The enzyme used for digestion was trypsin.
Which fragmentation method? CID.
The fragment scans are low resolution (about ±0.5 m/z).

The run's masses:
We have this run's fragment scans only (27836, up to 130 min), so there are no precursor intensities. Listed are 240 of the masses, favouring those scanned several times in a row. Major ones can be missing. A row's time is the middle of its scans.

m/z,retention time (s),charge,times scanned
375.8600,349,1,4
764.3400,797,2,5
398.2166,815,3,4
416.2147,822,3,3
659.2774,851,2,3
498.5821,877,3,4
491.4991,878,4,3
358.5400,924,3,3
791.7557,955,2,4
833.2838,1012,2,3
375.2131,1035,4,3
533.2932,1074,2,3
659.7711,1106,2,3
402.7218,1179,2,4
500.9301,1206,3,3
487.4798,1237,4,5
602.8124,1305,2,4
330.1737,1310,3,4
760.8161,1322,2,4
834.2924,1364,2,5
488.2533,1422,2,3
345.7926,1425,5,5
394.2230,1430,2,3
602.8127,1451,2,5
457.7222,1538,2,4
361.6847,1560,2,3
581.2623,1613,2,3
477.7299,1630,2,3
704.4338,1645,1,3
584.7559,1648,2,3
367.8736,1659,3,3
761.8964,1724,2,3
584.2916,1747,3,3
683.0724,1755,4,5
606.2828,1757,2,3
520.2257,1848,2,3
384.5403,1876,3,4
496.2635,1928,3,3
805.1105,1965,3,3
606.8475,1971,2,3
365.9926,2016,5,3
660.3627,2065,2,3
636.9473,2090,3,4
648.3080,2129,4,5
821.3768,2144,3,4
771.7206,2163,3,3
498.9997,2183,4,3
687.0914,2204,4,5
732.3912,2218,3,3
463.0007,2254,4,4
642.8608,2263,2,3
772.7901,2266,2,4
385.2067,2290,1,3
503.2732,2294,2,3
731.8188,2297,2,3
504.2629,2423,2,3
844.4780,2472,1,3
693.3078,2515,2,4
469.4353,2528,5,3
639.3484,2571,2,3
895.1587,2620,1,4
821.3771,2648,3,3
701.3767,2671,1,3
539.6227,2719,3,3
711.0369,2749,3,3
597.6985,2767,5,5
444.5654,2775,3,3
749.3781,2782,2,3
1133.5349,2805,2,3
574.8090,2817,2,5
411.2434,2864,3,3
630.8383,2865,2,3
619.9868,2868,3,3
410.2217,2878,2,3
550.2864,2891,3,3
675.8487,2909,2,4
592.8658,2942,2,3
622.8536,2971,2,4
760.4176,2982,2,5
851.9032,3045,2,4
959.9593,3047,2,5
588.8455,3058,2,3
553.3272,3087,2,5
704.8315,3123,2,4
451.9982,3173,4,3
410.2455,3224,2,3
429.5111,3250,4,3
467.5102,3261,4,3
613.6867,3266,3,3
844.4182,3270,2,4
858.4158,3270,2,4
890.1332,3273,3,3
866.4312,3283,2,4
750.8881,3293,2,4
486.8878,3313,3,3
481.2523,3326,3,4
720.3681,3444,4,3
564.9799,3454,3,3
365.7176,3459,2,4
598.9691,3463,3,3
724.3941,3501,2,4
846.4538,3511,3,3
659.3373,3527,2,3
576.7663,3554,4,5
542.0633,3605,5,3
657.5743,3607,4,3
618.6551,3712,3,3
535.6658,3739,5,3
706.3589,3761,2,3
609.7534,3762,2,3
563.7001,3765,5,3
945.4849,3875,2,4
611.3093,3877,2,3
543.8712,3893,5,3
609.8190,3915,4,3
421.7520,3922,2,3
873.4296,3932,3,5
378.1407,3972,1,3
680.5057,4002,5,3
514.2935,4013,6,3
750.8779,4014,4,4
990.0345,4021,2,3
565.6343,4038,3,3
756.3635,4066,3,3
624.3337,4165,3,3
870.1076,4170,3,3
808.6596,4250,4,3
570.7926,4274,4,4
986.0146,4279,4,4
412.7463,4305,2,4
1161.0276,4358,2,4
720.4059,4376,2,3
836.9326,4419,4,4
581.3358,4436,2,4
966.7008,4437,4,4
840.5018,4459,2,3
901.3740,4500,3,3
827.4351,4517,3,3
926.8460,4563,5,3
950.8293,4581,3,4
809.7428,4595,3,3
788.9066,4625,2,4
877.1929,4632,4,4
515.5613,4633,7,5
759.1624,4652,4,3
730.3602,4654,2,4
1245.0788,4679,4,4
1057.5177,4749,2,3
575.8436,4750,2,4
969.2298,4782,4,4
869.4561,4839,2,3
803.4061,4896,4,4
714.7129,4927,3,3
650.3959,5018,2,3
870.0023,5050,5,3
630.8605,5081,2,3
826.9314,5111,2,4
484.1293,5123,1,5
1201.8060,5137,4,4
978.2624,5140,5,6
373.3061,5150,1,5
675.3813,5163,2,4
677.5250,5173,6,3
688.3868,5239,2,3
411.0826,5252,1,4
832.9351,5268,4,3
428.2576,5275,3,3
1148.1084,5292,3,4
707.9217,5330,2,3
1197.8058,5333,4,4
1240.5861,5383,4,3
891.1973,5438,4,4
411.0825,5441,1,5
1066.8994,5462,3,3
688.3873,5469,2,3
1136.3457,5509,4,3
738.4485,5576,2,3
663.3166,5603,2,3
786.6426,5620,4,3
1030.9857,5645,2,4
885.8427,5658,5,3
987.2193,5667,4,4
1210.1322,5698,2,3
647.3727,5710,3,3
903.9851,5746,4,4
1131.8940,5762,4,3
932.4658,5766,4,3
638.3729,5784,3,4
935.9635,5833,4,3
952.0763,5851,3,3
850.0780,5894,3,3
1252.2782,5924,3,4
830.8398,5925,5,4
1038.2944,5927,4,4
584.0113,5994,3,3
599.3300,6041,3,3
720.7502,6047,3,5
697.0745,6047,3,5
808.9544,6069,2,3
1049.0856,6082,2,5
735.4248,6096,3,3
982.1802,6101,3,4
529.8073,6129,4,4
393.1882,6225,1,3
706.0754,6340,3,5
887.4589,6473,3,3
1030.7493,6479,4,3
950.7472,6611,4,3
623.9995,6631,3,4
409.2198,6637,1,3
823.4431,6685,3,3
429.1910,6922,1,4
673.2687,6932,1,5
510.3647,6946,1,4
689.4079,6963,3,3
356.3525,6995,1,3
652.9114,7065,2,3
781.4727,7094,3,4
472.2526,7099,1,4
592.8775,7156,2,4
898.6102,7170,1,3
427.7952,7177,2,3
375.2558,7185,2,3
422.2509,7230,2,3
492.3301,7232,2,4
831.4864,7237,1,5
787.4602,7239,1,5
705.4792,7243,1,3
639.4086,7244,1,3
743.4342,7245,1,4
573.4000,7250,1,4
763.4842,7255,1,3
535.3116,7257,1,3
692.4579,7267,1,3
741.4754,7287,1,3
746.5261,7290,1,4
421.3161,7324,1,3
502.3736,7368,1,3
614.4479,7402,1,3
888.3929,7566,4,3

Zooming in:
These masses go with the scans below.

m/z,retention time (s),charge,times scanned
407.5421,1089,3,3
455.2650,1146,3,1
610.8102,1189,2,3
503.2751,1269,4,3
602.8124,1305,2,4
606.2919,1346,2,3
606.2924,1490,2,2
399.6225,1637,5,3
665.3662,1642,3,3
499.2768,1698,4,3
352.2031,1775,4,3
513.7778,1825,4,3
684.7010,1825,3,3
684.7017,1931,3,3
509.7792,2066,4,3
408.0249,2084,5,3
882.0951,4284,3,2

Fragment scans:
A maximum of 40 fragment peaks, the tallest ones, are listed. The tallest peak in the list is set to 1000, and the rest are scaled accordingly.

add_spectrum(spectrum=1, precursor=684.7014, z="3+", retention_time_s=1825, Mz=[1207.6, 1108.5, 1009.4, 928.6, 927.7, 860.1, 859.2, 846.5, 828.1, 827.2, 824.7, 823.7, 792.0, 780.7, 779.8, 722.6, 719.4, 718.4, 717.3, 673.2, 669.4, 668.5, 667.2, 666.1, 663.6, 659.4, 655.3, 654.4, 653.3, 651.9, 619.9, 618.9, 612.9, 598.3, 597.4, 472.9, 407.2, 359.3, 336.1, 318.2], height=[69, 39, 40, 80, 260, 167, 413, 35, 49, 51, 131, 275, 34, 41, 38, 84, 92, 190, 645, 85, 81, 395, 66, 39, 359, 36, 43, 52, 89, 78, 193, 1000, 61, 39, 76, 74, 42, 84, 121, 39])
ID: VVHASDK[Acetyl]TVEVKPGM[Oxidation]K[Acetyl]AR
Certainty: 70%
Assignments:
mz,ion
717.3,y6
359.3,y6^2+
722.6,y12^2+
779.8,y13^2+
823.7,y14^2+
859.2,y15^2+
927.7,y16^2+
618.9,y16^3+
651.9,y17^3+
336.1,b3
407.2,b4
1108.5,b10
1207.6,b11
668.5,b12^2+
318.2,b3-H2O
659.4,b12-H2O^2+
718.4,y6 iso1

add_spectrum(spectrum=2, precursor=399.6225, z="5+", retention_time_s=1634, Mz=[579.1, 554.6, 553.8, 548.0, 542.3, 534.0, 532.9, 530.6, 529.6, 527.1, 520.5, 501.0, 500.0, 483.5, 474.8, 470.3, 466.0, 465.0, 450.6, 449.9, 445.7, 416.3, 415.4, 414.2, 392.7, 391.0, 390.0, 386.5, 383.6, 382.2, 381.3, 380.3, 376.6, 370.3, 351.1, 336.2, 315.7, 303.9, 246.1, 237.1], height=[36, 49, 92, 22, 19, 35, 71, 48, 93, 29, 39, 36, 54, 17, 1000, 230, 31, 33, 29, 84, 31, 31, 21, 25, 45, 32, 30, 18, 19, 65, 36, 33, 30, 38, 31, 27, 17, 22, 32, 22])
ID: VVHASDKTVEVKPGMK[Acetyl]AR
Certainty: 80%
Other contenders: VVHASDKTVEVK[Acetyl]PGMKAR - 15%
Assignments for the leading candidate:
mz,ion
246.1,y2
416.3,y3
529.6,y9^2+
553.8,y15^3+
336.2,b3

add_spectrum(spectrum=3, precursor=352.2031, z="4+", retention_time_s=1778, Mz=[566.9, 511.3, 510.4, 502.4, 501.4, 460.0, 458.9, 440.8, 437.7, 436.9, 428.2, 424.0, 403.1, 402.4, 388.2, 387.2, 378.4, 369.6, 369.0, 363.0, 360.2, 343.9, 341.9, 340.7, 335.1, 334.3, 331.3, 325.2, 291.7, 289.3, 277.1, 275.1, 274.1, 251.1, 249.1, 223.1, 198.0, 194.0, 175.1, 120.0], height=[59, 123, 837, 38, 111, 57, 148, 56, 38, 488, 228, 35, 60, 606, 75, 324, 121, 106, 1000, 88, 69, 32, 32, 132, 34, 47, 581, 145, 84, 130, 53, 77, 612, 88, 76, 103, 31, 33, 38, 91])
ID: SNKRTDK[Acetyl]FIVR
Certainty: 70%
Other contenders: SNK[Acetyl]RTDKFIVR - 20%
Assignments for the leading candidate:
mz,ion
175.1,y1
274.1,y2
387.2,y3
402.4,y9^3+
436.9,b7^2+
291.7,b7^3+
510.4,b8^2+
340.7,b8^3+
566.9,b9^2+
378.4,b9^3+
501.4,b8-H2O^2+
120.0,immonium F
388.2,y3 iso1

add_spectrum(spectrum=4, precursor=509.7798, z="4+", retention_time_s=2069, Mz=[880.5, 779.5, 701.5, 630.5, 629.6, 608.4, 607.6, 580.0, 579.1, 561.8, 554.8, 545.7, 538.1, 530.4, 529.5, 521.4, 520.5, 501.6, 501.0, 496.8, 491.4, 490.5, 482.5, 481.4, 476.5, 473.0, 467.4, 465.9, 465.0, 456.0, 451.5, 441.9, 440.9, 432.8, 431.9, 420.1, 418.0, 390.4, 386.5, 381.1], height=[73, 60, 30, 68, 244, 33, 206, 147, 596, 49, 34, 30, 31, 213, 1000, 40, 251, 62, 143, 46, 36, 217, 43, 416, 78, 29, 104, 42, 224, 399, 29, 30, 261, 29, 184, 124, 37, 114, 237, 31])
ID: VVHASDK[Acetyl]TVEVKPGMK[Acetyl]AR
Certainty: 25%
Other contenders: VVHASDK[Acetyl]TVEVK[Acetyl]PGMKAR - 15%
Assignments for the leading candidate:
mz,ion
701.5,y6
465.0,y8^2+
529.5,y9^2+
579.1,y10^2+
386.5,y10^3+
629.6,y11^2+
420.1,y11^3+
779.5,b7
390.4,b7^2+
880.5,b8
440.9,b8^2+
490.5,b9^2+
554.8,b10^2+
520.5,y9-H2O^2+
481.4,b9-H2O^2+

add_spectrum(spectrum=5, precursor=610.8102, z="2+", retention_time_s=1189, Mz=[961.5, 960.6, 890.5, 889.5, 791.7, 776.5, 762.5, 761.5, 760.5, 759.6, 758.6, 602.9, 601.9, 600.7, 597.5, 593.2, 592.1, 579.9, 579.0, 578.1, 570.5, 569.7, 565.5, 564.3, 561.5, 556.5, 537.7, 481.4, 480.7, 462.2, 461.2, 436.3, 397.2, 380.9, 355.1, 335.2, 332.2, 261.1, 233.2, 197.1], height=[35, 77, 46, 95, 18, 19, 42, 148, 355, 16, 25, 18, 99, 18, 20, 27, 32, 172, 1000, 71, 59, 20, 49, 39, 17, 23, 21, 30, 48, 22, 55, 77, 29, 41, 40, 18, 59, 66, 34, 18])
ID: M[Oxidation]LAEPVKTC[Carbamidomethyl]R
Certainty: 99%
Assignments:
mz,ion
335.2,y2
436.3,y3
564.3,y4
760.5,y6
380.9,y6^2+
889.5,y7
960.6,y8
480.7,y8^2+
261.1,b2
332.2,b3
461.2,b4
233.2,a2
601.9,parent-H2O^2+
462.2,b4 iso1
761.5,y6 iso1
890.5,y7 iso1
961.5,y8 iso1

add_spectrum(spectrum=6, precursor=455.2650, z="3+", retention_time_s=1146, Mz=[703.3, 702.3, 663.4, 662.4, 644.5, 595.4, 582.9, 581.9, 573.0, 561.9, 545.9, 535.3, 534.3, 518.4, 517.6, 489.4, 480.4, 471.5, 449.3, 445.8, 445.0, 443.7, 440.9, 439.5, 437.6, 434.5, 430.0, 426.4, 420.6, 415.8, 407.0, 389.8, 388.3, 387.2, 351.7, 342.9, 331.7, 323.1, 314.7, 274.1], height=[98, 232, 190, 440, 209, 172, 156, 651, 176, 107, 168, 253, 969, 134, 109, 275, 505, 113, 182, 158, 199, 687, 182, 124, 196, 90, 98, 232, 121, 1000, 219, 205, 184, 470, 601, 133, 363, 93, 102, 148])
ID: SNKRTDKFIVR
Certainty: 99%
Assignments:
mz,ion
274.1,y2
387.2,y3
534.3,y4
662.4,y5
331.7,y5^2+
581.9,y9^2+
702.3,b6
351.7,b6^2+
415.8,b7^2+
489.4,b8^2+
545.9,b9^2+
595.4,b10^2+
480.4,b8-H2O^2+
535.3,y4 iso1
663.4,y5 iso1
703.3,b6 iso1

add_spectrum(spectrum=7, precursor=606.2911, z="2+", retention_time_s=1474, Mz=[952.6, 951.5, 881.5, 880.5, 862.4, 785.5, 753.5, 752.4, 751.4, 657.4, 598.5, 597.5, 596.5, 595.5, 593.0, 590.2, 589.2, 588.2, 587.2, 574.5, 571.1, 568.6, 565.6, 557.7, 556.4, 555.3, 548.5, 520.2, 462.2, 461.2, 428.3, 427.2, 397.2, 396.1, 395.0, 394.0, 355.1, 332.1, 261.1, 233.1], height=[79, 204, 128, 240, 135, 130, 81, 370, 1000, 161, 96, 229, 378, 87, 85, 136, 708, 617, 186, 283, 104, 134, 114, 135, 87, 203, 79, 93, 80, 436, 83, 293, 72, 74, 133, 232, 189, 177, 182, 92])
Relative to scan 5, the neutral mass is about 9.04 Da lighter. Recurring here: that scan's b2, b3 and b4. Shifted by that mass: scan 5's y3 to 427.2, y4 to 555.3, y6 to 751.4, y7 to 880.5, y8 to 951.5.
ID: M[Oxidation]LAEPVKTC[Trioxidation]R
Certainty: 85%
Assignments:
mz,ion
427.2,y3
555.3,y4
751.4,y6
880.5,y7
951.5,y8
261.1,b2
332.1,b3
461.2,b4
657.4,b6
785.5,b7
862.4,y7-H2O
428.3,y3 iso1
462.2,b4 iso1
556.4,y4 iso1
752.4,y6 iso1
881.5,y7 iso1
952.6,y8 iso1

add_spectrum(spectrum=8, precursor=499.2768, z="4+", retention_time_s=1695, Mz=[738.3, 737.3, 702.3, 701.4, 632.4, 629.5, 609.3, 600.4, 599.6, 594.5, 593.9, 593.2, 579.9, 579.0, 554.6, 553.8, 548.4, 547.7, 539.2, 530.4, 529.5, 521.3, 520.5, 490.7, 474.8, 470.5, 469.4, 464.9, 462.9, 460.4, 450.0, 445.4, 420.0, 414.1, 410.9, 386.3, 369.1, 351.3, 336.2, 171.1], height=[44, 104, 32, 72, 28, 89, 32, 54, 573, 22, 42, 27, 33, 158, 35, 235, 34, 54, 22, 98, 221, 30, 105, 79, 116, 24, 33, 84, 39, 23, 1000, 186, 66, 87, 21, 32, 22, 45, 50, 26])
ID: VVHASDKTVEVKPGMK[Acetyl]AR
Certainty: 98%
Assignments:
mz,ion
701.4,y6
464.9,y8^2+
529.5,y9^2+
579.0,y10^2+
629.5,y11^2+
553.8,y15^3+
599.6,y16^3+
336.2,b3
609.3,b6
737.3,b7
469.4,b9^2+
520.5,y9-H2O^2+
171.1,a2
702.3,y6 iso1
738.3,b7 iso1

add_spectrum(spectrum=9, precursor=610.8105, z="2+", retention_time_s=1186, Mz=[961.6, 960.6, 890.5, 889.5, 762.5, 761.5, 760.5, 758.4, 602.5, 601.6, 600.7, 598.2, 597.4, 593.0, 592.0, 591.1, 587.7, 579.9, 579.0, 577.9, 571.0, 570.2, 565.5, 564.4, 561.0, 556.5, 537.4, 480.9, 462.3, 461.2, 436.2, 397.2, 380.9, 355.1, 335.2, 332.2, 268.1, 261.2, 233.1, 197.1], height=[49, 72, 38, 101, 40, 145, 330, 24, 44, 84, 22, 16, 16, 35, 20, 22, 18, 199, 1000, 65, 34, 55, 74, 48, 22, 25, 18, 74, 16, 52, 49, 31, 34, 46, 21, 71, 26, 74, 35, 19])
Same precursor as scan 5 and at about the same time. Recurring here: that scan's y2, y3, y4, y6, y6^2+, y7, y8 and y8^2+.
ID: M[Oxidation]LAEPVKTC[Carbamidomethyl]R
Certainty: 99%
Assignments:
mz,ion
335.2,y2
436.2,y3
564.4,y4
760.5,y6
380.9,y6^2+
889.5,y7
960.6,y8
480.9,y8^2+
261.2,b2
332.2,b3
461.2,b4
233.1,a2
601.6,parent-H2O^2+
462.3,b4 iso1
761.5,y6 iso1
890.5,y7 iso1
961.6,y8 iso1

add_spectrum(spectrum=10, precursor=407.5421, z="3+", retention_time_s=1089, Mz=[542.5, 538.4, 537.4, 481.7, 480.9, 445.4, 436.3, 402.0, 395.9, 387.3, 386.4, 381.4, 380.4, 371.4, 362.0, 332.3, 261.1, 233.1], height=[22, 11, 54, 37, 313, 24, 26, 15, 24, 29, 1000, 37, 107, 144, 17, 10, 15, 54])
The same neutral mass as scan 5, in a different charge state, but 2 min earlier. Shared peaks include that scan's y3, y6^2+ and y8^2+.
ID: M[Oxidation]LAEPVKTC[Carbamidomethyl]R
Certainty: 99%
Assignments:
mz,ion
436.3,y3
380.4,y6^2+
445.4,y7^2+
480.9,y8^2+
537.4,y9^2+
233.1,a2

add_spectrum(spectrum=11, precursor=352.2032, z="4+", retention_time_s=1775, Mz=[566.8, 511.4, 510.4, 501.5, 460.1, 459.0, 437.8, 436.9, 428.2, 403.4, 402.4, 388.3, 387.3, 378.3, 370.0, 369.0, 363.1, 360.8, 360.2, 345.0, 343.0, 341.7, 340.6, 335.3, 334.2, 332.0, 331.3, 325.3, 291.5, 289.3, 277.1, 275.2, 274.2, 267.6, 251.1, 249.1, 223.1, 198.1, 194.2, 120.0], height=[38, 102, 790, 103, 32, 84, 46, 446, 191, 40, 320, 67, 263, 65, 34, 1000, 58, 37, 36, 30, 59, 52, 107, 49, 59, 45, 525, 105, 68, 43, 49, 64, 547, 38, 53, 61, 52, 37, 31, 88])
Against scan 6, this peptide measures about 42.01 Da heavier. The peaks in common include that scan's y2 and y3. Shifted by that mass, divided by the ion's charge: scan 6's b7^2+ to 436.9, b8^2+ to 510.4, b9^2+ to 566.8.
ID: SNKRTDK[Acetyl]FIVR
Certainty: 60%
Other contenders: SNK[Acetyl]RTDKFIVR - 25%
Assignments for the leading candidate:
mz,ion
274.2,y2
387.3,y3
402.4,y9^3+
436.9,b7^2+
510.4,b8^2+
340.6,b8^3+
566.8,b9^2+
501.5,b8-H2O^2+
120.0,immonium F
388.3,y3 iso1

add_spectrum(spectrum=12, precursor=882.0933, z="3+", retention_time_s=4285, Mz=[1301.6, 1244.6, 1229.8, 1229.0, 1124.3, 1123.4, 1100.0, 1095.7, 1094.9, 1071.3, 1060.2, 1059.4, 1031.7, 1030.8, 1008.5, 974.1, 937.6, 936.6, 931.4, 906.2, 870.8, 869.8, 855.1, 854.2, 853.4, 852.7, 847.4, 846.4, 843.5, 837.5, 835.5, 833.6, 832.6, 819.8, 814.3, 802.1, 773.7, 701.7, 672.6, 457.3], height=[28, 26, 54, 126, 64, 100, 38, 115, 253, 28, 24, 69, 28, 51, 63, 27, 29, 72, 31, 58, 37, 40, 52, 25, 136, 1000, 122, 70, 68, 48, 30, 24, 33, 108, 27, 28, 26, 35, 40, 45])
ID: C[Carbamidomethyl]VEQIIEKDEGPFYTHLGAGPNVA
Certainty: 99%
Assignments:
mz,ion
457.3,y5
835.5,y9
936.6,y10
1244.6,b10
1301.6,b11
773.7,b13^2+
855.1,b14^2+
974.1,b16^2+
1030.8,b17^2+
1094.9,b19^2+
1123.4,b20^2+
1229.0,b22^2+
819.8,b22^3+
852.7,b23^3+
937.6,y10 iso1

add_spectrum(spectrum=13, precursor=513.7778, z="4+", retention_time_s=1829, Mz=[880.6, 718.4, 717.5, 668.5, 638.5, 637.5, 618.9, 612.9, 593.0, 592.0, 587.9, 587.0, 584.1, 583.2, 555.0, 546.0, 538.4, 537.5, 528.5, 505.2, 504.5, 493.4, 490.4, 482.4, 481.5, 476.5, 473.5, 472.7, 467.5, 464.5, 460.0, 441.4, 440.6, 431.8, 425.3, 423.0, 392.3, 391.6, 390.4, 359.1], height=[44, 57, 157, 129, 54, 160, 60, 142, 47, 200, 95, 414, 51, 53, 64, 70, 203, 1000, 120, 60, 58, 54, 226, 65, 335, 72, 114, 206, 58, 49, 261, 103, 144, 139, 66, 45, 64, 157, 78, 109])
ID: VVHASDK[Acetyl]TVEVKPGM[Oxidation]K[Acetyl]AR
Certainty: 75%
Assignments:
mz,ion
717.5,y6
537.5,y9^2+
587.0,y10^2+
391.6,y10^3+
637.5,y11^2+
880.6,b8
440.6,b8^2+
490.4,b9^2+
555.0,b10^2+
668.5,b12^2+
528.5,y9-H2O^2+
481.5,b9-H2O^2+
718.4,y6 iso1

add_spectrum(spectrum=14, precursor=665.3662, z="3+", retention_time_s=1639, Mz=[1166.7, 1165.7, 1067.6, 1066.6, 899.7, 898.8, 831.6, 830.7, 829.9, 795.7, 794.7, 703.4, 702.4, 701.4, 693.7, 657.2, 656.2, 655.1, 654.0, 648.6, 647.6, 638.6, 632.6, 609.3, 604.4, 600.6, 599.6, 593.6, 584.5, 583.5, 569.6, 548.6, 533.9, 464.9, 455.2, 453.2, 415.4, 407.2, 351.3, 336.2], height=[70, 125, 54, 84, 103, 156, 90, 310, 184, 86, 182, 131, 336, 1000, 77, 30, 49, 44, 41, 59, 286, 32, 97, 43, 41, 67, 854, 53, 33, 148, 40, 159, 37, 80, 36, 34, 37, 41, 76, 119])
The same neutral mass as scan 8, at another charge. Recurring here: scan 8's b3, b6, y6, y8^2+ and y16^3+.
ID: VVHASDKTVEVKPGMK[Acetyl]AR
Certainty: 90%
Assignments:
mz,ion
604.4,y5
701.4,y6
351.3,y6^2+
415.4,y7^2+
464.9,y8^2+
693.7,y12^2+
794.7,y14^2+
829.9,y15^2+
898.8,y16^2+
599.6,y16^3+
632.6,y17^3+
336.2,b3
407.2,b4
609.3,b6
1066.6,b10
533.9,b10^2+
1165.7,b11
583.5,b11^2+
647.6,b12^2+
702.4,y6 iso1
1067.6,b10 iso1
1166.7,b11 iso1

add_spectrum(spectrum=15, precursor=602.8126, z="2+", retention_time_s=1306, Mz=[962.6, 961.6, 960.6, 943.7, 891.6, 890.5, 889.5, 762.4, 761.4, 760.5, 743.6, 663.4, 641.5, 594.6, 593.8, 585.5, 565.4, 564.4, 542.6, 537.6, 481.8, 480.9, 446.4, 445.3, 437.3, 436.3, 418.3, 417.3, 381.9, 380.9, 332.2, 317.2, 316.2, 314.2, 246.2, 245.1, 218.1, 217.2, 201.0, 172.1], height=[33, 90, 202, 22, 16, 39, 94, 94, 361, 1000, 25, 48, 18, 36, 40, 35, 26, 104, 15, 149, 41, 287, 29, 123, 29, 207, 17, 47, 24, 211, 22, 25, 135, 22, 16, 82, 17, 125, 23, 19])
Against scan 10, this peptide measures about 15.99 Da lighter. Recurring here: that scan's y3, y6^2+, y8^2+ and y9^2+.
ID: MLAEPVKTC[Carbamidomethyl]R
Certainty: 99%
Assignments:
mz,ion
436.3,y3
564.4,y4
663.4,y5
332.2,y5^2+
760.5,y6
380.9,y6^2+
889.5,y7
960.6,y8
480.9,y8^2+
537.6,y9^2+
245.1,b2
316.2,b3
445.3,b4
641.5,b6
217.2,a2
417.3,a4
593.8,parent-H2O^2+
437.3,y3 iso1
446.4,b4 iso1
565.4,y4 iso1
761.4,y6 iso1
890.5,y7 iso1
961.6,y8 iso1

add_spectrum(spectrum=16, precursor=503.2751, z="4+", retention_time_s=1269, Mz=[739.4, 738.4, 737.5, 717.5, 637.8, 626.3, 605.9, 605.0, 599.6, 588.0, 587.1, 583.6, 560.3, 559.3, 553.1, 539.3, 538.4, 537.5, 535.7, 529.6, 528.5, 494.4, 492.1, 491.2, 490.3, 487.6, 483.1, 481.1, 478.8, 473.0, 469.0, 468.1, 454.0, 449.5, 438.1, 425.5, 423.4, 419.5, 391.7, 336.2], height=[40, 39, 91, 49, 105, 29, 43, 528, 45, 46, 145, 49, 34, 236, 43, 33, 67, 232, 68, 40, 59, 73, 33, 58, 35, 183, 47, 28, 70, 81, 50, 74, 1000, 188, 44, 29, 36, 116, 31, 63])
Against scan 8, this peptide measures about 15.99 Da heavier. The peaks in common include scan 8's b3 and b7. Shifted by that mass, divided by the ion's charge: scan 8's y6 to 717.5, y8^2+ to 473.0, y9^2+ to 537.5, y10^2+ to 587.1, y15^3+ to 559.3.
ID: VVHASDKTVEVKPGM[Oxidation]K[Acetyl]AR
Certainty: 70%
Other contenders: VVHASDKTVEVK[Acetyl]PGM[Oxidation]KAR - 25%
Assignments for the leading candidate:
mz,ion
717.5,y6
473.0,y8^2+
537.5,y9^2+
587.1,y10^2+
559.3,y15^3+
605.0,y16^3+
336.2,b3
494.4,b5
737.5,b7
637.8,y11^2+ or y17^3+
738.4,b7 iso1

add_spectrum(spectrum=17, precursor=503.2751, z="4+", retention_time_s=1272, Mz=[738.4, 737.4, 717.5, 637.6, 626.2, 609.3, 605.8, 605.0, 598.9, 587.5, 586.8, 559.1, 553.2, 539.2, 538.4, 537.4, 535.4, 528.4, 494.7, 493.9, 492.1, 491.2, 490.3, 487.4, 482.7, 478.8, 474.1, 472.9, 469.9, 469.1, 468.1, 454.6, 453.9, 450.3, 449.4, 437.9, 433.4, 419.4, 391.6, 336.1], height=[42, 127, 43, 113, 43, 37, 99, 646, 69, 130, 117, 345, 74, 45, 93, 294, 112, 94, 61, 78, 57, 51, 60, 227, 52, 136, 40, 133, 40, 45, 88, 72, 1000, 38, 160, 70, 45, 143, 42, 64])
Compared with scan 8, this peptide measures about 15.99 Da heavier. Recurring here: scan 8's b3, b6 and b7. Shifted by that mass, divided by the ion's charge: scan 8's y6 to 717.5, y8^2+ to 472.9, y9^2+ to 537.4, y10^2+ to 586.8, y11^2+ to 637.6.
ID: VVHASDKTVEVKPGM[Oxidation]K[Acetyl]AR
Certainty: 75%
Other contenders: VVHASDKTVEVK[Acetyl]PGM[Oxidation]KAR - 20%
Assignments for the leading candidate:
mz,ion
717.5,y6
472.9,y8^2+
537.4,y9^2+
586.8,y10^2+
637.6,y11^2+
468.1,y12^3+
535.4,y14^3+
559.1,y15^3+
605.0,y16^3+
336.1,b3
609.3,b6
737.4,b7
528.4,y9-H2O^2+
738.4,b7 iso1

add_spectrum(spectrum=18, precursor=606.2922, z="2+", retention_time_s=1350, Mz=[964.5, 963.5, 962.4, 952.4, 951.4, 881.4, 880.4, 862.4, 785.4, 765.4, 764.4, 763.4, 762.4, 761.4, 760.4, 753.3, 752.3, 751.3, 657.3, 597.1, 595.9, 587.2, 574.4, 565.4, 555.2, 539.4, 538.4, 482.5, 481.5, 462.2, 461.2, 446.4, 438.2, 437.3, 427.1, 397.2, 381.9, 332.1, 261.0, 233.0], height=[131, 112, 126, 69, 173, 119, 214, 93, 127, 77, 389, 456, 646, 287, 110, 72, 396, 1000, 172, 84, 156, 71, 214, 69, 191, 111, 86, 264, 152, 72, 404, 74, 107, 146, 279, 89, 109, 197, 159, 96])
The same precursor as scan 7, but 2 min earlier. The peaks in common include scan 7's b4, b6, b7, y3, y4, y6, y7 and y8.
ID: M[Oxidation]LAEPVKTC[Trioxidation]R
Certainty: 85%
Assignments:
mz,ion
427.1,y3
555.2,y4
751.3,y6
880.4,y7
951.4,y8
261.0,b2
332.1,b3
461.2,b4
657.3,b6
785.4,b7
862.4,y7-H2O
233.0,a2
462.2,b4 iso1
752.3,y6 iso1
881.4,y7 iso1
952.4,y8 iso1

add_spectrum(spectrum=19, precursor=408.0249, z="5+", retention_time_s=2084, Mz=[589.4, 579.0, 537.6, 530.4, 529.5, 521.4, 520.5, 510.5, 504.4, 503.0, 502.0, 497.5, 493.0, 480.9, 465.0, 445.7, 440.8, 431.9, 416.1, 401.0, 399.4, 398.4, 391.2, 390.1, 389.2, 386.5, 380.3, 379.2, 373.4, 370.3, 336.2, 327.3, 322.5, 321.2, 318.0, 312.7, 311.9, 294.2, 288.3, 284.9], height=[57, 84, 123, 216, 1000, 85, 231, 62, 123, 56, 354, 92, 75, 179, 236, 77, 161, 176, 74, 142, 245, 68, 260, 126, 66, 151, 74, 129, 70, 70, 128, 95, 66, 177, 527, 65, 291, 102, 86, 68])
ID: unidentified

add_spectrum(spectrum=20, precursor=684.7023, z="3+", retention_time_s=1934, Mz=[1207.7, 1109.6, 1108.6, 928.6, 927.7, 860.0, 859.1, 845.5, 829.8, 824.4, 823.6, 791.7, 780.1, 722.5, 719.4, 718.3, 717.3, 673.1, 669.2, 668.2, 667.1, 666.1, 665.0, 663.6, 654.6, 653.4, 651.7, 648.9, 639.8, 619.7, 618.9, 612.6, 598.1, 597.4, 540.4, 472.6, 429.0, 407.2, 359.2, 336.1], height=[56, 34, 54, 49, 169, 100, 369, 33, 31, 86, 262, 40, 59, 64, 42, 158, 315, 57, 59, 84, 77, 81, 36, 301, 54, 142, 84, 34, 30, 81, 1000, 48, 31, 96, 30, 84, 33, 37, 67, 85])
ID: VVHASDK[Acetyl]TVEVKPGM[Oxidation]K[Acetyl]AR
Certainty: 35%
Assignments:
mz,ion
717.3,y6
359.2,y6^2+
845.5,y7
722.5,y12^2+
780.1,y13^2+
823.6,y14^2+
859.1,y15^2+
927.7,y16^2+
618.9,y16^3+
651.7,y17^3+
336.1,b3
407.2,b4
1108.6,b10
1207.7,b11
668.2,b12^2+
718.3,y6 iso1
1109.6,b10 iso1

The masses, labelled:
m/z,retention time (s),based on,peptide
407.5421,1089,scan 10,M[Oxidation]LAEPVKTC[Carbamidomethyl]R
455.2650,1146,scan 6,SNKRTDKFIVR
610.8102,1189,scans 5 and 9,M[Oxidation]LAEPVKTC[Carbamidomethyl]R
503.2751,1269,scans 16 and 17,VVHASDKTVEVKPGM[Oxidation]K[Acetyl]AR (site uncertain)
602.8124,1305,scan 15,MLAEPVKTC[Carbamidomethyl]R
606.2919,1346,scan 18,M[Oxidation]LAEPVKTC[Trioxidation]R
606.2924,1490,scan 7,M[Oxidation]LAEPVKTC[Trioxidation]R
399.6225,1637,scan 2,VVHASDKTVEVKPGMK[Acetyl]AR (site uncertain)
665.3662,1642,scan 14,VVHASDKTVEVKPGMK[Acetyl]AR
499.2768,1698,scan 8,VVHASDKTVEVKPGMK[Acetyl]AR
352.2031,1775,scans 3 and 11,SNKRTDK[Acetyl]FIVR (site uncertain)
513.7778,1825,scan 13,VVHASDK[Acetyl]TVEVKPGM[Oxidation]K[Acetyl]AR (uncertain)
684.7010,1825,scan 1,VVHASDK[Acetyl]TVEVKPGM[Oxidation]K[Acetyl]AR (uncertain)
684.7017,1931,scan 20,VVHASDK[Acetyl]TVEVKPGM[Oxidation]K[Acetyl]AR (only a guess)
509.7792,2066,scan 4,VVHASDK[Acetyl]TVEVKPGMK[Acetyl]AR (only a guess)
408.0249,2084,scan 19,unknown
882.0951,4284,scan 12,C[Carbamidomethyl]VEQIIEKDEGPFYTHLGAGPNVA